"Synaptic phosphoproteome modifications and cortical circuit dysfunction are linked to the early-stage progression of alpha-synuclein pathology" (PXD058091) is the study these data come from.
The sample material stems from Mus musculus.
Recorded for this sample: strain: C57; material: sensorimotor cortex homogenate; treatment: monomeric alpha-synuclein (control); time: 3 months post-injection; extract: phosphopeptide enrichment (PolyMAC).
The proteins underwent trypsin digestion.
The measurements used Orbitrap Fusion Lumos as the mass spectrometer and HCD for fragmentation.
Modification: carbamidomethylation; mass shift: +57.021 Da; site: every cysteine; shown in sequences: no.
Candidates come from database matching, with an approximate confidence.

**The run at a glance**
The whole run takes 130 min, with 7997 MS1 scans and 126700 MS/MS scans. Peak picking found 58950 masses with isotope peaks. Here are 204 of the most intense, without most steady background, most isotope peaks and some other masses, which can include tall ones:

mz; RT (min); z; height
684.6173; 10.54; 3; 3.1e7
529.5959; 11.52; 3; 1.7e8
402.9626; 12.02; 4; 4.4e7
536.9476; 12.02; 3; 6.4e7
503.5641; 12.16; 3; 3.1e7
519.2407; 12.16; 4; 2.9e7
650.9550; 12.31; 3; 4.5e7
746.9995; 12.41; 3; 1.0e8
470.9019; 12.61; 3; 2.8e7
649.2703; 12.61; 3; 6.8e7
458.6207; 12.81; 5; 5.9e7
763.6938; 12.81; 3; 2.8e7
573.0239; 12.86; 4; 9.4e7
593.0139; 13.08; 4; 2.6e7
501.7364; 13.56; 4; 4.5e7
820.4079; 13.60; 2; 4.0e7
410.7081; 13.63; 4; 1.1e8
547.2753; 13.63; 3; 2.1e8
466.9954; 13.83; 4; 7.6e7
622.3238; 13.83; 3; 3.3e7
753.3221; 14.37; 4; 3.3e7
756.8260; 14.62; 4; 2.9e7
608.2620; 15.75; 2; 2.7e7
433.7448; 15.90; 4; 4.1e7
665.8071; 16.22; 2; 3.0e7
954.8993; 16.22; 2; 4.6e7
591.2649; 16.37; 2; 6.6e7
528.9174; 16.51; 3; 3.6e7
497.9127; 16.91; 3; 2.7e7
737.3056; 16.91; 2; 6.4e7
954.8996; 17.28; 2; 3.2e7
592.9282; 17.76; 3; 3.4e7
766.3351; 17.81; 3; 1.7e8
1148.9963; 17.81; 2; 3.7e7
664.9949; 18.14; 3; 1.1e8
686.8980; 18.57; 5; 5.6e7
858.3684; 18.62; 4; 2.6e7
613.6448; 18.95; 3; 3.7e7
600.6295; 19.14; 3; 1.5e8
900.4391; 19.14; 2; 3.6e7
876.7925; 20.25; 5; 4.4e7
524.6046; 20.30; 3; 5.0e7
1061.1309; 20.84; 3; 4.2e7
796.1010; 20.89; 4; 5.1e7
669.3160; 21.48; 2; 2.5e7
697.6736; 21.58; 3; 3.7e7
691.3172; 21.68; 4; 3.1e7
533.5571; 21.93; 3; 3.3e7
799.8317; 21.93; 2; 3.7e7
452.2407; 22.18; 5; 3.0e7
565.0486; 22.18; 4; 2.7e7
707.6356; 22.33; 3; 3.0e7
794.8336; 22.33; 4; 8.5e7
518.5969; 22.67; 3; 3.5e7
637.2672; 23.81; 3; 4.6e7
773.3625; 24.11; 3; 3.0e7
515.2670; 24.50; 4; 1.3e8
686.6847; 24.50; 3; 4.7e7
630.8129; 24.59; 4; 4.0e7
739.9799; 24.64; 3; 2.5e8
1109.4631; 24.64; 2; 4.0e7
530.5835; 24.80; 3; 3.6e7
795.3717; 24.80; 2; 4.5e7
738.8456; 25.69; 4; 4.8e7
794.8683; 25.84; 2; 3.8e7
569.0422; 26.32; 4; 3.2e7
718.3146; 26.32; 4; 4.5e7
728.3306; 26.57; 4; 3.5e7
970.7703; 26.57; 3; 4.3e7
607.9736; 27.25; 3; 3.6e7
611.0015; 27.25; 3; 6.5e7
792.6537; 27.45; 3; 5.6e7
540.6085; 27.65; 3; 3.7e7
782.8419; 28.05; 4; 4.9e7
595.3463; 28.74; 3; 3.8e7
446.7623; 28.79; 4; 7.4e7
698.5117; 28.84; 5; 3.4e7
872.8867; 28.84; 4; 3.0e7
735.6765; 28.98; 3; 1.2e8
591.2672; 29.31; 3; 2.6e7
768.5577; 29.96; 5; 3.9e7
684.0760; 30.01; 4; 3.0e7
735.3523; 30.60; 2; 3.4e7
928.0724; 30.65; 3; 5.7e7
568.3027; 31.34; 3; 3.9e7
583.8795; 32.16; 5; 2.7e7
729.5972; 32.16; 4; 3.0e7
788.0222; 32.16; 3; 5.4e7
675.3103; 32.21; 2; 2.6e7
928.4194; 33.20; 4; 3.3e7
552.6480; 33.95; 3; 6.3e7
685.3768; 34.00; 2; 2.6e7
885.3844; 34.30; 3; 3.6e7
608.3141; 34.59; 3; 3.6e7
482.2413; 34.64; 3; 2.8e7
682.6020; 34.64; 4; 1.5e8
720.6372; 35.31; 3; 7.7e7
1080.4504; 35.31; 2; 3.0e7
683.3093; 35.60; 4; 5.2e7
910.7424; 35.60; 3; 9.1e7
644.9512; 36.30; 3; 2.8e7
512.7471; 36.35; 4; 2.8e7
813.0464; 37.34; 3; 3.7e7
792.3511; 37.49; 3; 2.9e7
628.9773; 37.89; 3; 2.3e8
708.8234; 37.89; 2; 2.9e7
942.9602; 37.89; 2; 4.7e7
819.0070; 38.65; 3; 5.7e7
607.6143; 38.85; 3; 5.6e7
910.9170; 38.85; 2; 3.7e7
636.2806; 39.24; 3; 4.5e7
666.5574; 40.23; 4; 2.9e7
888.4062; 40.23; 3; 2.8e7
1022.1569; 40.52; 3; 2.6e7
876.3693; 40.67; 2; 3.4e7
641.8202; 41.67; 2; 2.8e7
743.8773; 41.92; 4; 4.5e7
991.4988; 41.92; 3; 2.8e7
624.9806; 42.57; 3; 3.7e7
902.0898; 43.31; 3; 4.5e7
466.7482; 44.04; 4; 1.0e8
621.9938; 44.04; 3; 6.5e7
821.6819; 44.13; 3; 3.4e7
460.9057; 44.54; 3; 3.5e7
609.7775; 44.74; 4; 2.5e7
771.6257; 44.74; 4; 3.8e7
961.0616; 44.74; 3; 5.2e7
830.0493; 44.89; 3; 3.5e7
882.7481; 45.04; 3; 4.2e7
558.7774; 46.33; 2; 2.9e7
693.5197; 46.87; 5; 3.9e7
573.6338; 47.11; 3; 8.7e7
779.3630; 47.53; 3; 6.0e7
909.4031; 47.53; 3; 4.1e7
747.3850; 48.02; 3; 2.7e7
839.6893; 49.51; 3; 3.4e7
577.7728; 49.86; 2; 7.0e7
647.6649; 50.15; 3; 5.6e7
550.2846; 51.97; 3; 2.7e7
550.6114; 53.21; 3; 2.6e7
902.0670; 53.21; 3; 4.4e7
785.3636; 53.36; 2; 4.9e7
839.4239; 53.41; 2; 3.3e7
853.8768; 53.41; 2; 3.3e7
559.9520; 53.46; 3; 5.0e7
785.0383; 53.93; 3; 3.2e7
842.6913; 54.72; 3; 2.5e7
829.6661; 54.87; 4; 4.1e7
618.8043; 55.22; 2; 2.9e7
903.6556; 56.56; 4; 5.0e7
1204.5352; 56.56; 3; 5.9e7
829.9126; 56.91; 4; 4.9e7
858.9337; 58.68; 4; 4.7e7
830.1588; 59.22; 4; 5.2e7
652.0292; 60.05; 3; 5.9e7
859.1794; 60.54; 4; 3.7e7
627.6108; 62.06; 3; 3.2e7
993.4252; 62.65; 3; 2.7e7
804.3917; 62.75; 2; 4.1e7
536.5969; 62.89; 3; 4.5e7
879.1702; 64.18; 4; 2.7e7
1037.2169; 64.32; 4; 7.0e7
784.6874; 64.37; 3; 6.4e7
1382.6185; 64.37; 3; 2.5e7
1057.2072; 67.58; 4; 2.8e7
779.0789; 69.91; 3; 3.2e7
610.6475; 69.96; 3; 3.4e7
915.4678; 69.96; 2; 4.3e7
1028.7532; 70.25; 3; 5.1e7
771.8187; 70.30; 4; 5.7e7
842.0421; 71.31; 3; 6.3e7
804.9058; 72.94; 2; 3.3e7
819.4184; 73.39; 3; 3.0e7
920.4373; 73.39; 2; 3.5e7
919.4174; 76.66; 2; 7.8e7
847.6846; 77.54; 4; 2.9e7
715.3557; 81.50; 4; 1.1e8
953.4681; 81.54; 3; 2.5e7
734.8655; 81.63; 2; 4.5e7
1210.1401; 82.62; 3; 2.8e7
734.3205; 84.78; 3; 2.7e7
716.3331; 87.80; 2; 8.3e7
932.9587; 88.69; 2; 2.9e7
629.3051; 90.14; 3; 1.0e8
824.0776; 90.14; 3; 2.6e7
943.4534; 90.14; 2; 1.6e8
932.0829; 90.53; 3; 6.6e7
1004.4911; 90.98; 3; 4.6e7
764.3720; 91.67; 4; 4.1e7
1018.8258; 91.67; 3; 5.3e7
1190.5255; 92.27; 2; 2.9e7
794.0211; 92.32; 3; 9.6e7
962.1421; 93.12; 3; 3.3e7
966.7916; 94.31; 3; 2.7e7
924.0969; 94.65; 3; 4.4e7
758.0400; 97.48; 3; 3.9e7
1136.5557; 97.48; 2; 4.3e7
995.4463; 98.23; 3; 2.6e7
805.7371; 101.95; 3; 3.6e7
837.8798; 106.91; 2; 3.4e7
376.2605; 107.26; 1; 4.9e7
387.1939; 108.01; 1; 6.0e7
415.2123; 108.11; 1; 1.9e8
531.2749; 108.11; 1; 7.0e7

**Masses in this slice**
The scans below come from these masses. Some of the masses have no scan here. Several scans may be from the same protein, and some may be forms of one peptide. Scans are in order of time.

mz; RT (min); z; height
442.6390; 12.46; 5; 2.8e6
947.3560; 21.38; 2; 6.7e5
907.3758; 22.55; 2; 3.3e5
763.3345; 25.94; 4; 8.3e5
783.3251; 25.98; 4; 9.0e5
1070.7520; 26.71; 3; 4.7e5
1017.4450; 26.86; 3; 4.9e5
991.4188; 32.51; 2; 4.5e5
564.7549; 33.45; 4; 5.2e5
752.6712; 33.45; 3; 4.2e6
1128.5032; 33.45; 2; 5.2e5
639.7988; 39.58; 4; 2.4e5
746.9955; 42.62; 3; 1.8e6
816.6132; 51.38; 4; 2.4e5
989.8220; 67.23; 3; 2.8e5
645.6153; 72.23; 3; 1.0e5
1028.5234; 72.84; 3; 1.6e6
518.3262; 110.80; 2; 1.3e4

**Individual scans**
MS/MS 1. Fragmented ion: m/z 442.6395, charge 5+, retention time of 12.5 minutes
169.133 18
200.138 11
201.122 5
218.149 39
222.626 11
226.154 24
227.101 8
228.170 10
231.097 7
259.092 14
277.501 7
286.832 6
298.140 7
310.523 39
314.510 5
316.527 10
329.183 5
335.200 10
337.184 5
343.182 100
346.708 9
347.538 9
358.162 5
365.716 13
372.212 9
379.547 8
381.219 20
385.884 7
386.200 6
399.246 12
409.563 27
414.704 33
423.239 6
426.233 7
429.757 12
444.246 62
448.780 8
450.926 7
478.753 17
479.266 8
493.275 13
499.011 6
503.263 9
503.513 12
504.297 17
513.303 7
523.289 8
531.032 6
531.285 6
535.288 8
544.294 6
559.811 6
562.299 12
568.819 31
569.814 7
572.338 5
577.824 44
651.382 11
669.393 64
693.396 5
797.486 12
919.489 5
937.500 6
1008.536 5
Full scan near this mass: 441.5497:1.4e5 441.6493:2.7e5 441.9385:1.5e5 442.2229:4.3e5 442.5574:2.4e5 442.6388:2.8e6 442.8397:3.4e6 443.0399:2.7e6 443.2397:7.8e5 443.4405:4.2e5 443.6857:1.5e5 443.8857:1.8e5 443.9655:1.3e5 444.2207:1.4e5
Peak labels:
200.14: b2
201.12: y2-17
218.15: y2
222.63: y4^2
298.14: PEA internal
329.18: y3-18
335.20: y6^2
358.16: EEV internal
399.25: y7^2
426.23: y4-18
444.25: y4
448.78: y8^2
504.30: y9-18^2
513.30: y9^2
523.29: PKPEA internal
568.82: y10-18^2
572.34: y5
577.82: y10^2
651.38: y6-18
669.39: y6
797.49: y7
Proposed sequence: AKSPM[Oxidation]PKSPDEEVKPKPEAK (very low)

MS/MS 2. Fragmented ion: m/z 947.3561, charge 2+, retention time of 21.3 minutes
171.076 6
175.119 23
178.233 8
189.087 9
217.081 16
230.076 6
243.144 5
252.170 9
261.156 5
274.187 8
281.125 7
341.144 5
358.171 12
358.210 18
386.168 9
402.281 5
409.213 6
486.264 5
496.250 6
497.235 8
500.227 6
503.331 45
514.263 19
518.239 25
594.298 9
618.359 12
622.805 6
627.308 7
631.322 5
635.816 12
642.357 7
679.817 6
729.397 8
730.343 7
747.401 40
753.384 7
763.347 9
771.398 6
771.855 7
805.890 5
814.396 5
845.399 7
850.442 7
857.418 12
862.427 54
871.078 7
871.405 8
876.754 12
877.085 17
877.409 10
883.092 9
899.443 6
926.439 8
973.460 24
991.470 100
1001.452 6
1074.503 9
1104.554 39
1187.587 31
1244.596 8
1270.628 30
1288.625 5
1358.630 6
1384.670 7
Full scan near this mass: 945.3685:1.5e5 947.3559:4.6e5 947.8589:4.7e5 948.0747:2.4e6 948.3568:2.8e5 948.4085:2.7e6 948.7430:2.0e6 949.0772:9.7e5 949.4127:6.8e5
Peak labels:
189.09: a2
217.08: b2
243.14: y2-18
261.16: y2
358.21: y3
500.23: y4-18
518.24: y4
631.32: y5
857.42: y7
926.44: y8-98
Proposed sequence: SETSS[Phospho]NPSS[Phospho]PEICPNK (very low) or SETSSNPS[Phospho]S[Phospho]PEICPNK (very low) or SET[Phospho]SSNPSS[Phospho]PEICPNK (very low) or SETS[Phospho]SNPSS[Phospho]PEICPNK (very low)
Positional isomers that this scan does not fully resolve.
Protein: Rap1 GTPase-activating protein 2 (Rap1gap2, Q5SVL6), if the peptide is right

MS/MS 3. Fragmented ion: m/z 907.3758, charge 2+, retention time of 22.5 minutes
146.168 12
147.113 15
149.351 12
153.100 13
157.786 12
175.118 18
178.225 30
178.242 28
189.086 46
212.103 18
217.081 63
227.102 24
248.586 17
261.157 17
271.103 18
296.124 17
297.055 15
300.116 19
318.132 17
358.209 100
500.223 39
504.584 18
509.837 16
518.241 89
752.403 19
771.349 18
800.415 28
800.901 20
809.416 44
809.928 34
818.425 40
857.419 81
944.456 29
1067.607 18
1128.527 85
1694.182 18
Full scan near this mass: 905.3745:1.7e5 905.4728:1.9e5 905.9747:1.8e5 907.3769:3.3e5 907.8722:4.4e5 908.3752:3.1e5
Peak labels:
147.11: y1
189.09: a2
212.10: NP internal
217.08: b2
227.10: PE internal
261.16: y2
300.12: b3-18
318.13: b3
358.21: y3
500.22: PEIC internal
518.24: y4
857.42: y7
944.46: y8
1128.53: y10
Proposed sequence: SETS[Phospho]SNPSSPEICPNK (low) or SETSS[Phospho]NPSSPEICPNK (low)
Positional isomers that this scan does not fully resolve.
Protein: Rap1 GTPase-activating protein 2 (Rap1gap2, Q5SVL6)

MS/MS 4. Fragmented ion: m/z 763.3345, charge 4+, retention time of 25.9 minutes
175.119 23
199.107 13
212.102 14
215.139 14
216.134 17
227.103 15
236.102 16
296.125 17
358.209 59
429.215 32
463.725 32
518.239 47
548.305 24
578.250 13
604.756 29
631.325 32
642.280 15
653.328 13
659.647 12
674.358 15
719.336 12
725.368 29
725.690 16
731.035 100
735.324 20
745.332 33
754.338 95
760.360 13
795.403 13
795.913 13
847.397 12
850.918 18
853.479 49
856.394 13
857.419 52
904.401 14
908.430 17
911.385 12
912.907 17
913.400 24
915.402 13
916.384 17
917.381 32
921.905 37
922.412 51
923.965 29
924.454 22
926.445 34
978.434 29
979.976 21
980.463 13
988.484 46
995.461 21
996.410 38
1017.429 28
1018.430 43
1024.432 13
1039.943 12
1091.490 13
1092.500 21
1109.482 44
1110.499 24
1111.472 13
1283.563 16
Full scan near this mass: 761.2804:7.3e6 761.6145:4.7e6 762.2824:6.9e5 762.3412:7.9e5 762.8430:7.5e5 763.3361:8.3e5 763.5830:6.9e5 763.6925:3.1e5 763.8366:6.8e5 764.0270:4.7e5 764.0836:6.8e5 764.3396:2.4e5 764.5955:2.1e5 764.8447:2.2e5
Peak labels:
199.11: b2
296.13: b3-18
358.21: y3
429.22: y7^2
463.73: y8-98^2
518.24: y4
604.76: y10^2
631.33: y5
760.36: y6
857.42: y7
912.91: b18-18^2
913.40: b18-17^2
921.91: b18^2
922.41: y17-98^2
926.45: y8-98
996.41: b10
1024.43: y8
1091.49: b11-18
1092.50: y19^2
1109.48: b11
Proposed sequence: TPDGGHSSQEIKSETSSNPSS[Phospho]PEICPNK (fairly high)
Protein: Rap1 GTPase-activating protein 2 (Rap1gap2, Q5SVL6)

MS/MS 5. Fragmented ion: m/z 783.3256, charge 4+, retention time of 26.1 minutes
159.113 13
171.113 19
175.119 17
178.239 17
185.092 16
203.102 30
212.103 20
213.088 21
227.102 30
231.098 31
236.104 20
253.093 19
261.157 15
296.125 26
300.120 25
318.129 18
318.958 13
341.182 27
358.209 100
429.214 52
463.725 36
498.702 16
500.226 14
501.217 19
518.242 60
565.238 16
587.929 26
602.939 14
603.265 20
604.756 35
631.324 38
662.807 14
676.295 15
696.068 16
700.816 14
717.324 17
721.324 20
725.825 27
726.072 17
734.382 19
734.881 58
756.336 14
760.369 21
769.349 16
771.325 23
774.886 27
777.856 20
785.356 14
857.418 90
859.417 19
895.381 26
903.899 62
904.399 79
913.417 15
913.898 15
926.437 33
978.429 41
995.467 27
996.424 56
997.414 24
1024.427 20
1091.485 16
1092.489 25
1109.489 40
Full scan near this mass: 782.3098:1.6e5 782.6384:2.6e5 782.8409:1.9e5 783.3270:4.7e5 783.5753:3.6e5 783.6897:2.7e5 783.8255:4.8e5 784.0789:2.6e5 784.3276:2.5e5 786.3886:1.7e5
Peak labels:
171.11: a2
185.09: PS internal
203.10: ET-28 internal
212.10: NP internal
213.09: PD internal
227.10: PE internal
231.10: ET internal
261.16: y2
296.13: b3-18
300.12: SET-18 internal
318.13: SET internal
341.18: y3-17
358.21: y3
429.21: y7^2
463.73: y8-98^2
498.70: b10^2
500.23: y4-18
501.22: y4-17
518.24: y4
565.24: b6
604.76: y10^2
631.32: y5
662.81: b13^2
760.37: y6
769.35: b15-17^2
777.86: b15^2
857.42: y7
926.44: y8-98
1024.43: y8
1091.49: b11-18
1109.49: b11
Proposed sequence: TPDGGHSSQEIKSETSS[Phospho]NPSS[Phospho]PEICPNK (low) or TPDGGHSSQEIKSETS[Phospho]SNPSS[Phospho]PEICPNK (very low)
Positional isomers that this scan does not fully resolve.
Protein: Rap1 GTPase-activating protein 2 (Rap1gap2, Q5SVL6), if the peptide is right

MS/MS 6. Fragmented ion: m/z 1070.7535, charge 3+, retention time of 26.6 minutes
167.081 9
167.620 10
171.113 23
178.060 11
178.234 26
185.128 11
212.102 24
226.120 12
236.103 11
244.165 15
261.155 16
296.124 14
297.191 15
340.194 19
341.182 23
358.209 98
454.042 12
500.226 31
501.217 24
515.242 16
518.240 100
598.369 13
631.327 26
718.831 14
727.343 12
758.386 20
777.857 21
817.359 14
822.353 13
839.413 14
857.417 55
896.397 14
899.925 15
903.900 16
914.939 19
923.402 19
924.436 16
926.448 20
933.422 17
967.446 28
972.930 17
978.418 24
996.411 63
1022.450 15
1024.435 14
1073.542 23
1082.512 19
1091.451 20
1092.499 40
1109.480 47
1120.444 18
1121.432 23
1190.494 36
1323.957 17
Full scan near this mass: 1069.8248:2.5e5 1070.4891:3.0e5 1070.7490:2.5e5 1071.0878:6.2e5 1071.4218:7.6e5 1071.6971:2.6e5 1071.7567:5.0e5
Peak labels:
171.11: a2
212.10: NP internal
261.16: y2
296.12: b3-18
341.18: y3-17
358.21: y3
500.23: y4-18
501.22: y4-17
518.24: y4
631.33: y5
718.83: b14-17^2
727.34: b14^2
777.86: b15^2
839.41: y7-18
857.42: y7
926.45: y8-98
996.41: b10
1024.44: y8
1109.48: b11
1190.49: y10-98
Proposed sequence: TPDGGHSSQEIKSETSS[Phospho]NPS[Phospho]S[Phospho]PEICPNK (low) or TPDGGHSSQEIKSETS[Phospho]SNPS[Phospho]S[Phospho]PEICPNK (very low)
Positional isomers that this scan does not fully resolve.
Protein: Rap1 GTPase-activating protein 2 (Rap1gap2, Q5SVL6), if the peptide is right

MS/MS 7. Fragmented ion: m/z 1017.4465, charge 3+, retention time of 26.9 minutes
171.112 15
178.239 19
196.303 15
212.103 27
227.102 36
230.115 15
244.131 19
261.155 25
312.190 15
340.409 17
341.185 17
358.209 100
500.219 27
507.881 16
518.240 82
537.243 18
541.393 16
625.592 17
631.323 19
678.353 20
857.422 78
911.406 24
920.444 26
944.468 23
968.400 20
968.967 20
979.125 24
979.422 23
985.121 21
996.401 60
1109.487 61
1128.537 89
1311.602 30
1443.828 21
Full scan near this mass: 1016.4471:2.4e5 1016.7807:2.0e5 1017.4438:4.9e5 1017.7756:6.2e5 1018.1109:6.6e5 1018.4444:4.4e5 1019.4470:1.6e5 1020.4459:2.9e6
Peak labels:
171.11: a2
212.10: NP internal
227.10: PE internal
244.13: y2-17
261.16: y2
341.19: y3-17
358.21: y3
500.22: PEIC internal
518.24: y4
631.32: y5
857.42: y7
996.40: b10
1109.49: b11
1128.54: y10
1311.60: y12-98
Proposed sequence: TPDGGHSSQEIKSETSS[Phospho]NPSSPEICPNK (low) or TPDGGHSSQEIKSETS[Phospho]SNPSSPEICPNK (very low) or TPDGGHSSQEIKS[Phospho]ETSSNPSSPEICPNK (very low) or TPDGGHSSQEIKSET[Phospho]SSNPSSPEICPNK (very low)
Positional isomers that this scan does not fully resolve.
Protein: Rap1 GTPase-activating protein 2 (Rap1gap2, Q5SVL6)

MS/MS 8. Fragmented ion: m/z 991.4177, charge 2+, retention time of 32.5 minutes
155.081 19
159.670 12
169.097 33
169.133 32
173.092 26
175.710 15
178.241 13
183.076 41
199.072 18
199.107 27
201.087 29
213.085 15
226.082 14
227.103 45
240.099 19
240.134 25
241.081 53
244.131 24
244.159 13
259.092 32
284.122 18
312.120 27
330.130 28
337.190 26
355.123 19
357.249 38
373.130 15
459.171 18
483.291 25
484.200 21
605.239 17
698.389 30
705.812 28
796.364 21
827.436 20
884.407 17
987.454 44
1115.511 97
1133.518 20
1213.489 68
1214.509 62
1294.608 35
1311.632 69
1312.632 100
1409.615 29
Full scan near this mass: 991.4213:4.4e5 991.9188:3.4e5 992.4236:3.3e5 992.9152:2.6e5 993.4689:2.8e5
Peak labels:
173.09: a2
183.08: b2-18
201.09: b2
241.08: EE-18 internal
259.09: EE internal
312.12: b3-18
330.13: b3
357.25: y3
459.17: b4
483.29: y5-98
698.39: y7-98
796.36: y7
827.44: y8-98
987.45: y9-98
1115.51: y11-98
1213.49: y11
1311.63: y13-98
1312.63: y13-98 iso1
1409.62: y13
Proposed sequence: EAEENPVGACESQGS[Phospho]PLK (high)
Protein: SH3 and PX domain-containing protein 2A (Sh3pxd2a, O89032)

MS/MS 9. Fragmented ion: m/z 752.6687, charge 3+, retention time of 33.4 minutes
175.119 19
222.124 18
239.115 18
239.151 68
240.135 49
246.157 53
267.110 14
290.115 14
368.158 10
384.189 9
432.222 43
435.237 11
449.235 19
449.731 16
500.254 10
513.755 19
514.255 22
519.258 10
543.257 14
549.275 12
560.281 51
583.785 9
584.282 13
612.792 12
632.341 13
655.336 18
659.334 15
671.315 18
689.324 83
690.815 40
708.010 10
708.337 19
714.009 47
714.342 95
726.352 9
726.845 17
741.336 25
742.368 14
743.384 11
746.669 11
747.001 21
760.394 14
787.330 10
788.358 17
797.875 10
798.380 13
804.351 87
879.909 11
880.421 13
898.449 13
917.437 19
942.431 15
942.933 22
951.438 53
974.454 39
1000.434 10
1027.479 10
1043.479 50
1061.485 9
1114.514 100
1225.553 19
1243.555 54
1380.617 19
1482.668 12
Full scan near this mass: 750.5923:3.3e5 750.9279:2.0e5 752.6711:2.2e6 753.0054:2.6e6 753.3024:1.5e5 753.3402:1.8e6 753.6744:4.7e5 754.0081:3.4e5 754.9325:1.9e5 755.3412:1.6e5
Peak labels:
175.12: y1
239.12: TH internal
239.15: b2-18
240.14: b2-17
246.16: y2
267.11: HE internal
368.16: THE internal
384.19: b4-17
432.22: y4
449.24: b8-18^2
449.73: b8-17^2
513.76: b9-18^2
514.26: b9-18^2 iso1
543.26: y5-17
549.28: b10-18^2
560.28: y5
671.32: y6-18
689.32: y6
690.82: y13-98^2
741.34: y14-98^2
746.67: prec-18^3
747.00: prec-17^3
787.33: y7-17
797.88: y15-98^2
798.38: y15-98^2 iso1
804.35: y7
898.45: b8-17
917.44: y8
951.44: y18-98^2
974.45: y9
1000.43: y18^2
1043.48: y10-98
1114.51: y11-98
1243.56: y12-98
1380.62: y13-98
Proposed sequence: QKGSYLTHEAS[Phospho]GLDEQGEAR (high)
Protein: Cell adhesion molecule 4 (Cadm4, Q8R464)

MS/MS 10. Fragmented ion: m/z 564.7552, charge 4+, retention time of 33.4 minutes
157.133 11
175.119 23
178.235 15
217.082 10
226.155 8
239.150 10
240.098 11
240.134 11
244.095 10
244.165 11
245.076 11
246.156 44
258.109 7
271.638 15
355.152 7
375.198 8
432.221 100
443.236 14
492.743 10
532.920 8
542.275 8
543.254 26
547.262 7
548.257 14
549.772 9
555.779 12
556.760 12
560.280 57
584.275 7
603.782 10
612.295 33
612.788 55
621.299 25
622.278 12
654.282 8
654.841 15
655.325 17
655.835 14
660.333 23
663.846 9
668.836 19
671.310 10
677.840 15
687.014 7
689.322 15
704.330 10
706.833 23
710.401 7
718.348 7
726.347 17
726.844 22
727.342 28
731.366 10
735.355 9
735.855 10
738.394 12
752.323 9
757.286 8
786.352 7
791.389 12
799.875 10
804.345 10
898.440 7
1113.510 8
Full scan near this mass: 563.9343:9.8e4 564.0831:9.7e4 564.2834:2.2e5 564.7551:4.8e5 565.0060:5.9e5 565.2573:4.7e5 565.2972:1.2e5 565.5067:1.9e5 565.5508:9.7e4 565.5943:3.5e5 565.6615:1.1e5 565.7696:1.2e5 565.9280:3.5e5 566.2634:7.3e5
The same neutral mass as scan 9, in a different charge state and at about the same time. The peaks in common include scan 9's y1, y2, y4, y5, y6 and y7.
Peak labels:
175.12: y1
217.08: DE-28 internal
239.15: b2-18
240.10: EQ-18 internal
240.13: b2-17
245.08: DE internal
246.16: y2
258.11: EQ internal
271.64: y5-18^2
375.20: y3
432.22: y4
543.25: y5-17
560.28: y5
621.30: b12-98^2
622.28: y12-98^2
660.33: b6-17
671.31: y6-18
677.84: b13-98^2
689.32: y6
735.36: b14-98^2
735.86: b14-98^2 iso1
799.88: b15-98^2
804.35: y7
898.44: b8-17
Proposed sequence: QKGSYLTHEAS[Phospho]GLDEQGEAR (medium) or QKGSYLT[Phospho]HEASGLDEQGEAR (very low)
Positional isomers that this scan does not fully resolve.
Protein: Cell adhesion molecule 4 (Cadm4, Q8R464)

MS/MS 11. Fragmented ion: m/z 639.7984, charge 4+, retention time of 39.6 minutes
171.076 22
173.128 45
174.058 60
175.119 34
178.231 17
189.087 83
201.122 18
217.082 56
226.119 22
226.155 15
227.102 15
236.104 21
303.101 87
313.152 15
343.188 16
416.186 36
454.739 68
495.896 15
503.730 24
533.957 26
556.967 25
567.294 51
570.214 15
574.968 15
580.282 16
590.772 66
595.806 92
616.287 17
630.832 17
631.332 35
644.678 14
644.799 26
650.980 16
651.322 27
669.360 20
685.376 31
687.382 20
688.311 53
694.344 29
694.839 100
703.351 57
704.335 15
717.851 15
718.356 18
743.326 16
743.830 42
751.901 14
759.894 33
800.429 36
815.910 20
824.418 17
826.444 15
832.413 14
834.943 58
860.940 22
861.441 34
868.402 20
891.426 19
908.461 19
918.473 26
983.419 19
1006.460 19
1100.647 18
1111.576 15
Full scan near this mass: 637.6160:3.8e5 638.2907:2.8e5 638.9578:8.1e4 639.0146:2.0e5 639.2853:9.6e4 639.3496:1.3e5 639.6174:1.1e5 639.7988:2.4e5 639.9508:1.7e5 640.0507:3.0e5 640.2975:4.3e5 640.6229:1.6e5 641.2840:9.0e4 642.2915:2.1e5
Peak labels:
189.09: a2
217.08: b2
533.96: y13^3
630.83: y10^2
650.98: y16^3
687.38: y11^2
751.90: y12^2
800.43: y13^2
834.94: y14-98^2
1100.65: y9
Proposed sequence: SETSSNPSS[Phospho]PEICPNKEKPFIK (medium)
Protein: Rap1 GTPase-activating protein 2 (Rap1gap2, Q5SVL6), if the peptide is right

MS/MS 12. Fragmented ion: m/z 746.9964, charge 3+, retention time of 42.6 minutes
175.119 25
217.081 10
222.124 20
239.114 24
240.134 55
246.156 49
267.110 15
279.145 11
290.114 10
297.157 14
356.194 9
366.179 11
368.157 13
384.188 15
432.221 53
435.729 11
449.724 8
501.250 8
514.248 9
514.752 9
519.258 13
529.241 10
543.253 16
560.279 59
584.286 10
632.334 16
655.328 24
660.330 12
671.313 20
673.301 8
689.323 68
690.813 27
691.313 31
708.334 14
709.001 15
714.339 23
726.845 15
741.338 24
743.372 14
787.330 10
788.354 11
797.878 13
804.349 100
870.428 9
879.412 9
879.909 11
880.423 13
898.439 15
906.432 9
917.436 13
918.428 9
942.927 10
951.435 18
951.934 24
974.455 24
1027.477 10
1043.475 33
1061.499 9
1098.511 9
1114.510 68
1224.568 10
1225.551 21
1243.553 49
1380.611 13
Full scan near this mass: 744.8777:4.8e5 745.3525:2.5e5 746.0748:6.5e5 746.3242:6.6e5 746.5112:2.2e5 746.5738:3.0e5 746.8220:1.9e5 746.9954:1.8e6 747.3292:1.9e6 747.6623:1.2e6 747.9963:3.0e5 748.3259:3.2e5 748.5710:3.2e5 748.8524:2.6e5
Compared with scan 9, this peptide measures about 17.02 Da lighter. Recurring here: scan 9's y1, y2, y4, y5, y6, y7, y8 and y9.
Peak labels:
175.12: y1
222.12: b2-18
239.11: TH internal
240.13: b2
246.16: y2
267.11: HE internal
279.15: b3-18
297.16: b3
356.19: a4
366.18: b4-18
368.16: THE internal
384.19: b4
432.22: y4
449.72: b8^2
514.25: b9^2
514.75: b9^2 iso1
529.24: b5-18
543.25: y5-17
560.28: y5
660.33: b6
671.31: y6-18
689.32: y6
690.81: y13-98^2
691.31: y13-98^2 iso1
714.34: prec-98^3
726.85: b14-98^2
741.34: y14-98^2
743.37: b7-18
787.33: y7-17
797.88: y15-98^2
804.35: y7
879.41: y16-98^2
879.91: y16-98^2 iso1
880.42: b8-18
898.44: b8
917.44: y8
951.44: y18-98^2
951.93: y18-98^2 iso1
974.46: y9
1027.48: b9
1043.48: y10-98
1098.51: b10
1114.51: y11-98
1224.57: b12-98
1243.55: y12-98
1380.61: y13-98
Proposed sequence: [Gln->pyro-Glu]-QKGSYLTHEAS[Phospho]GLDEQGEAR (high)
Protein: Cell adhesion molecule 4 (Cadm4, Q8R464)

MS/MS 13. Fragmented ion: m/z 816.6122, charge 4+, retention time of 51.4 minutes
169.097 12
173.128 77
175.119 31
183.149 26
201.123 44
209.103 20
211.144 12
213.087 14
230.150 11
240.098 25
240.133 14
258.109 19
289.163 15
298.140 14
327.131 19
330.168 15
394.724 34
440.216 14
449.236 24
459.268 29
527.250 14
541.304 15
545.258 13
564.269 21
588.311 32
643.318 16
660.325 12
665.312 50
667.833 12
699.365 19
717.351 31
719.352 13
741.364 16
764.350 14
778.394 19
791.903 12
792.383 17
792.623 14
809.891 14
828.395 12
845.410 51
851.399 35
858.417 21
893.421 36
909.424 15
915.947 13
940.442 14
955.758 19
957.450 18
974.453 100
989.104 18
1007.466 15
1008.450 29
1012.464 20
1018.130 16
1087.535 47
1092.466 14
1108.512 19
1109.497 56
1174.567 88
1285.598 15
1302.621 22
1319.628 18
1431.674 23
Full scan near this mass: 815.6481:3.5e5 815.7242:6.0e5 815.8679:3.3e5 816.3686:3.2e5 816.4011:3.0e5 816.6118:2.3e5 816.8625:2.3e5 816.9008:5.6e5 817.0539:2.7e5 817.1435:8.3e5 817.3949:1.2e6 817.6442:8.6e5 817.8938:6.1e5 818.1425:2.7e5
Peak labels:
173.13: a2
175.12: y1
201.12: b2
394.72: y6^2
564.27: b11-98^2
667.83: y11^2
741.36: y12^2
809.89: y13^2
851.40: y20^3
858.42: y14^2
Proposed sequence: ISTAS[Phospho]GDGRHYCYPHFTCAVDTENIRR (low) or ISTASGDGRHY[Phospho]CYPHFTCAVDTENIRR (very low) or IST[Phospho]ASGDGRHYCYPHFTCAVDTENIRR (very low) or ISTASGDGRHYCY[Phospho]PHFTCAVDTENIRR (very low)
Positional isomers that this scan does not fully resolve.
Protein: Guanine nucleotide-binding protein G(s) subunit alpha isoforms XLas (Gnas, Q6R0H7)
Another precursor seems to contribute: SIEQSIEQEEGLNR, charge 2, m/z 816.40; its peaks: y2 289.16, b3 330.17, y4 459.27, b5 545.26, y5 588.31, y6 717.35, y7 845.41, y8 974.45, y9 1087.54, y10 1174.57, y11 1302.62, y12 1431.67

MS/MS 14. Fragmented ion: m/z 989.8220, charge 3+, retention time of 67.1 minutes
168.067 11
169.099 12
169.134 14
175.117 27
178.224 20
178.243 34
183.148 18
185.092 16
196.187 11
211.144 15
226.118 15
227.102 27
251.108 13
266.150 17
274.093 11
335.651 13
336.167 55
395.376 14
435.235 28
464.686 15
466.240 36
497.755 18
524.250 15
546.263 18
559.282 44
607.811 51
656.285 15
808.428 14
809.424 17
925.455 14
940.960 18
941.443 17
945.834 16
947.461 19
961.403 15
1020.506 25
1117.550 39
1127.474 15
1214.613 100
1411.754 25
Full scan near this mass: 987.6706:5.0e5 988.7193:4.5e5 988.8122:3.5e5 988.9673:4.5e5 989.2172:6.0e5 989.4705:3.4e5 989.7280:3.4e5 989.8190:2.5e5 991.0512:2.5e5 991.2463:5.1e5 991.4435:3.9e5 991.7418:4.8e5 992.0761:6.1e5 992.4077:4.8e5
Peak labels:
175.12: y1
183.15: a2
185.09: SP internal
211.14: b2
266.15: PPA internal
466.24: y4
559.28: y10^2
607.81: y11^2
808.43: y7
1020.51: y9
1117.55: y10
1214.61: y11
Proposed sequence: LPPASTPTSPSSPGLS[Phospho]PVPPPDKVDGFSR (low) or LPPASTPTSPSS[Phospho]PGLSPVPPPDKVDGFSR (very low) or LPPASTPTS[Phospho]PSSPGLSPVPPPDKVDGFSR (very low) or LPPAST[Phospho]PTSPSSPGLSPVPPPDKVDGFSR (very low)
Positional isomers that this scan does not fully resolve.
Protein: Serine/threonine-protein phosphatase 2A 56 kDa regulatory subunit beta isoform (Ppp2r5b, Q6PD28), if the peptide is right

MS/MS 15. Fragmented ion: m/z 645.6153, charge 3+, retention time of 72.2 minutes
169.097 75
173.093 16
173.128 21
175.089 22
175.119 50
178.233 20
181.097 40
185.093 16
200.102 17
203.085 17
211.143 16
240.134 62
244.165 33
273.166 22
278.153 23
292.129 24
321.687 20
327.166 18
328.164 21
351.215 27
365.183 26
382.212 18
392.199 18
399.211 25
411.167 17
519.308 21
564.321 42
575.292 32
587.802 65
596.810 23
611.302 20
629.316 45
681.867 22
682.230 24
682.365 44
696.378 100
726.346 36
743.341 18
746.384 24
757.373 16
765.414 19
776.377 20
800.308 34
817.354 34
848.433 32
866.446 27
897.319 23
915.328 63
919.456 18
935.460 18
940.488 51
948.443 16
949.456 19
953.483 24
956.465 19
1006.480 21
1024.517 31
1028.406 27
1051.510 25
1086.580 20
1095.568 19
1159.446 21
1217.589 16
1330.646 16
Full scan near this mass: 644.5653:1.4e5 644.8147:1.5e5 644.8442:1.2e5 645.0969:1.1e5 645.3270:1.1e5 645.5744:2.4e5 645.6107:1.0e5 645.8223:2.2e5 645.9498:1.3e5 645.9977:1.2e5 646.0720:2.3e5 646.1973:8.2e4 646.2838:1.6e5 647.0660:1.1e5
Peak labels:
175.09: a2
203.09: b2
244.17: y2
328.16: AQQ internal
392.20: FML internal
411.17: y3
611.30: b6-18
629.32: b6
682.23: y5-17
776.38: b7
800.31: y6
817.35: y7-98
897.32: y7-18
915.33: y7
1028.41: y8
1159.45: y9
Proposed sequence: AMAQQVFMLDTQCS[Phospho]PK (high)
Protein: Brefeldin A-inhibited guanine nucleotide-exchange protein 3 (Arfgef3, Q3UGY8)

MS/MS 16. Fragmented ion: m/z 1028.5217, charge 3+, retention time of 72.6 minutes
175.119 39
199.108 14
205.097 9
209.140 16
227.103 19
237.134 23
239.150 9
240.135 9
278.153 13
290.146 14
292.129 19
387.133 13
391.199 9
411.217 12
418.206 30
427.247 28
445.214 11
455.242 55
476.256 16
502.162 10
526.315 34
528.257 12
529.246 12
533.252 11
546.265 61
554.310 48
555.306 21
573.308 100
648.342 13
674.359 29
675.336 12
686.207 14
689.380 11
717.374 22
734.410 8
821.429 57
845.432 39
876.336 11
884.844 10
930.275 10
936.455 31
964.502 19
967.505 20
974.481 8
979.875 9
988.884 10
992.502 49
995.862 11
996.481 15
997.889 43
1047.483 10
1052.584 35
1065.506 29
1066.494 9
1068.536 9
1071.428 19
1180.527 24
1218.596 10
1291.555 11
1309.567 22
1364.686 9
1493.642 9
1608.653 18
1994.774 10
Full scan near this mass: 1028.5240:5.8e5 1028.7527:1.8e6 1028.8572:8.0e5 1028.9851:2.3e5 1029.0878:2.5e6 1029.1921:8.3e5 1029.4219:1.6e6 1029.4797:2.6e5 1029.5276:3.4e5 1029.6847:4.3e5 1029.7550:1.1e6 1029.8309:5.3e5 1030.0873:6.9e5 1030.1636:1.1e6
Peak labels:
239.15: b2-18
240.14: b2-17
278.15: y2
476.26: y4
528.26: b10-17^2
555.31: y5-18
573.31: y5
967.51: b18-98^2
995.86: prec-98^3
1052.58: y10
Proposed sequence: KQELANSSDVTLPDRPLS[Phospho]PPLTAPPTMK (low)
Protein: Rap1 GTPase-activating protein 2 (Rap1gap2, Q5SVL6), if the peptide is right

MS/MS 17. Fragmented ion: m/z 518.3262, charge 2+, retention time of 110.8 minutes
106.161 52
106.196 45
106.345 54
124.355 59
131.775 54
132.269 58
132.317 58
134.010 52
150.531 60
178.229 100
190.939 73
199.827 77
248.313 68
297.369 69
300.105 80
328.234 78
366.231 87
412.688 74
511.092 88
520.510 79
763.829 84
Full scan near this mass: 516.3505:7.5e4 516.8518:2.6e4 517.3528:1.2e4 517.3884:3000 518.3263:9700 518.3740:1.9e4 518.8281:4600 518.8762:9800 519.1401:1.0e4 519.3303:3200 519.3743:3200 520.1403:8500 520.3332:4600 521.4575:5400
Peak labels:
328.23: b3
Proposed sequence: KKASVHLPR (low)
Protein: Chromodomain-helicase-DNA-binding protein 1-like (Chd1l, Q9CXF7), if the peptide is right

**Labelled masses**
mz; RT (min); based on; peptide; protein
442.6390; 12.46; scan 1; AKSPM[Oxidation]PKSPDEEVKPKPEAK (only a guess); -
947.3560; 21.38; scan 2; SETSS[Phospho]NPSS[Phospho]PEICPNK (only a guess); Rap1gap2, if the peptide is right
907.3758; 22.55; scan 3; SETS[Phospho]SNPSSPEICPNK (site uncertain); Rap1gap2
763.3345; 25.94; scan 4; TPDGGHSSQEIKSETSSNPSS[Phospho]PEICPNK; Rap1gap2
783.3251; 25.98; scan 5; TPDGGHSSQEIKSETSS[Phospho]NPSS[Phospho]PEICPNK (only a guess); Rap1gap2, if the peptide is right
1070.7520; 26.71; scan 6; TPDGGHSSQEIKSETSS[Phospho]NPS[Phospho]S[Phospho]PEICPNK (only a guess); Rap1gap2, if the peptide is right
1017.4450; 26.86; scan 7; TPDGGHSSQEIKSETSS[Phospho]NPSSPEICPNK (site uncertain); Rap1gap2
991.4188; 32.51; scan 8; EAEENPVGACESQGS[Phospho]PLK; Sh3pxd2a
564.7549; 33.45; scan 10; QKGSYLTHEAS[Phospho]GLDEQGEAR (site uncertain); Cadm4
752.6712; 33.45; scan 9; QKGSYLTHEAS[Phospho]GLDEQGEAR; Cadm4
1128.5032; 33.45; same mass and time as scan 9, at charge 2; QKGSYLTHEAS[Phospho]GLDEQGEAR; Cadm4
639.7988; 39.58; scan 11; SETSSNPSS[Phospho]PEICPNKEKPFIK (uncertain); Rap1gap2, if the peptide is right
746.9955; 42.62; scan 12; [Gln->pyro-Glu]-QKGSYLTHEAS[Phospho]GLDEQGEAR; Cadm4
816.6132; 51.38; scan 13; ISTAS[Phospho]GDGRHYCYPHFTCAVDTENIRR (site uncertain); Gnas
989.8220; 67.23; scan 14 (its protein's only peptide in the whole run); LPPASTPTSPSSPGLS[Phospho]PVPPPDKVDGFSR (uncertain); Ppp2r5b, if the peptide is right (rests on one peptide)
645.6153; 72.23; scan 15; AMAQQVFMLDTQCS[Phospho]PK; Arfgef3
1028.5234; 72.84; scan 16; KQELANSSDVTLPDRPLS[Phospho]PPLTAPPTMK (uncertain); Rap1gap2, if the peptide is right
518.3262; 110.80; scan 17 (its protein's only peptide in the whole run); KKASVHLPR (uncertain); Chd1l, if the peptide is right (rests on one peptide)

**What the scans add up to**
- Scans 3, 4 and 7: 2 peptides of Rap1 GTPase-activating protein 2 (Rap1gap2, Q5SVL6). These scans cover residues 574-601 of its 712 residues. Scans 2, 5, 6, 11 and 16 may belong here too.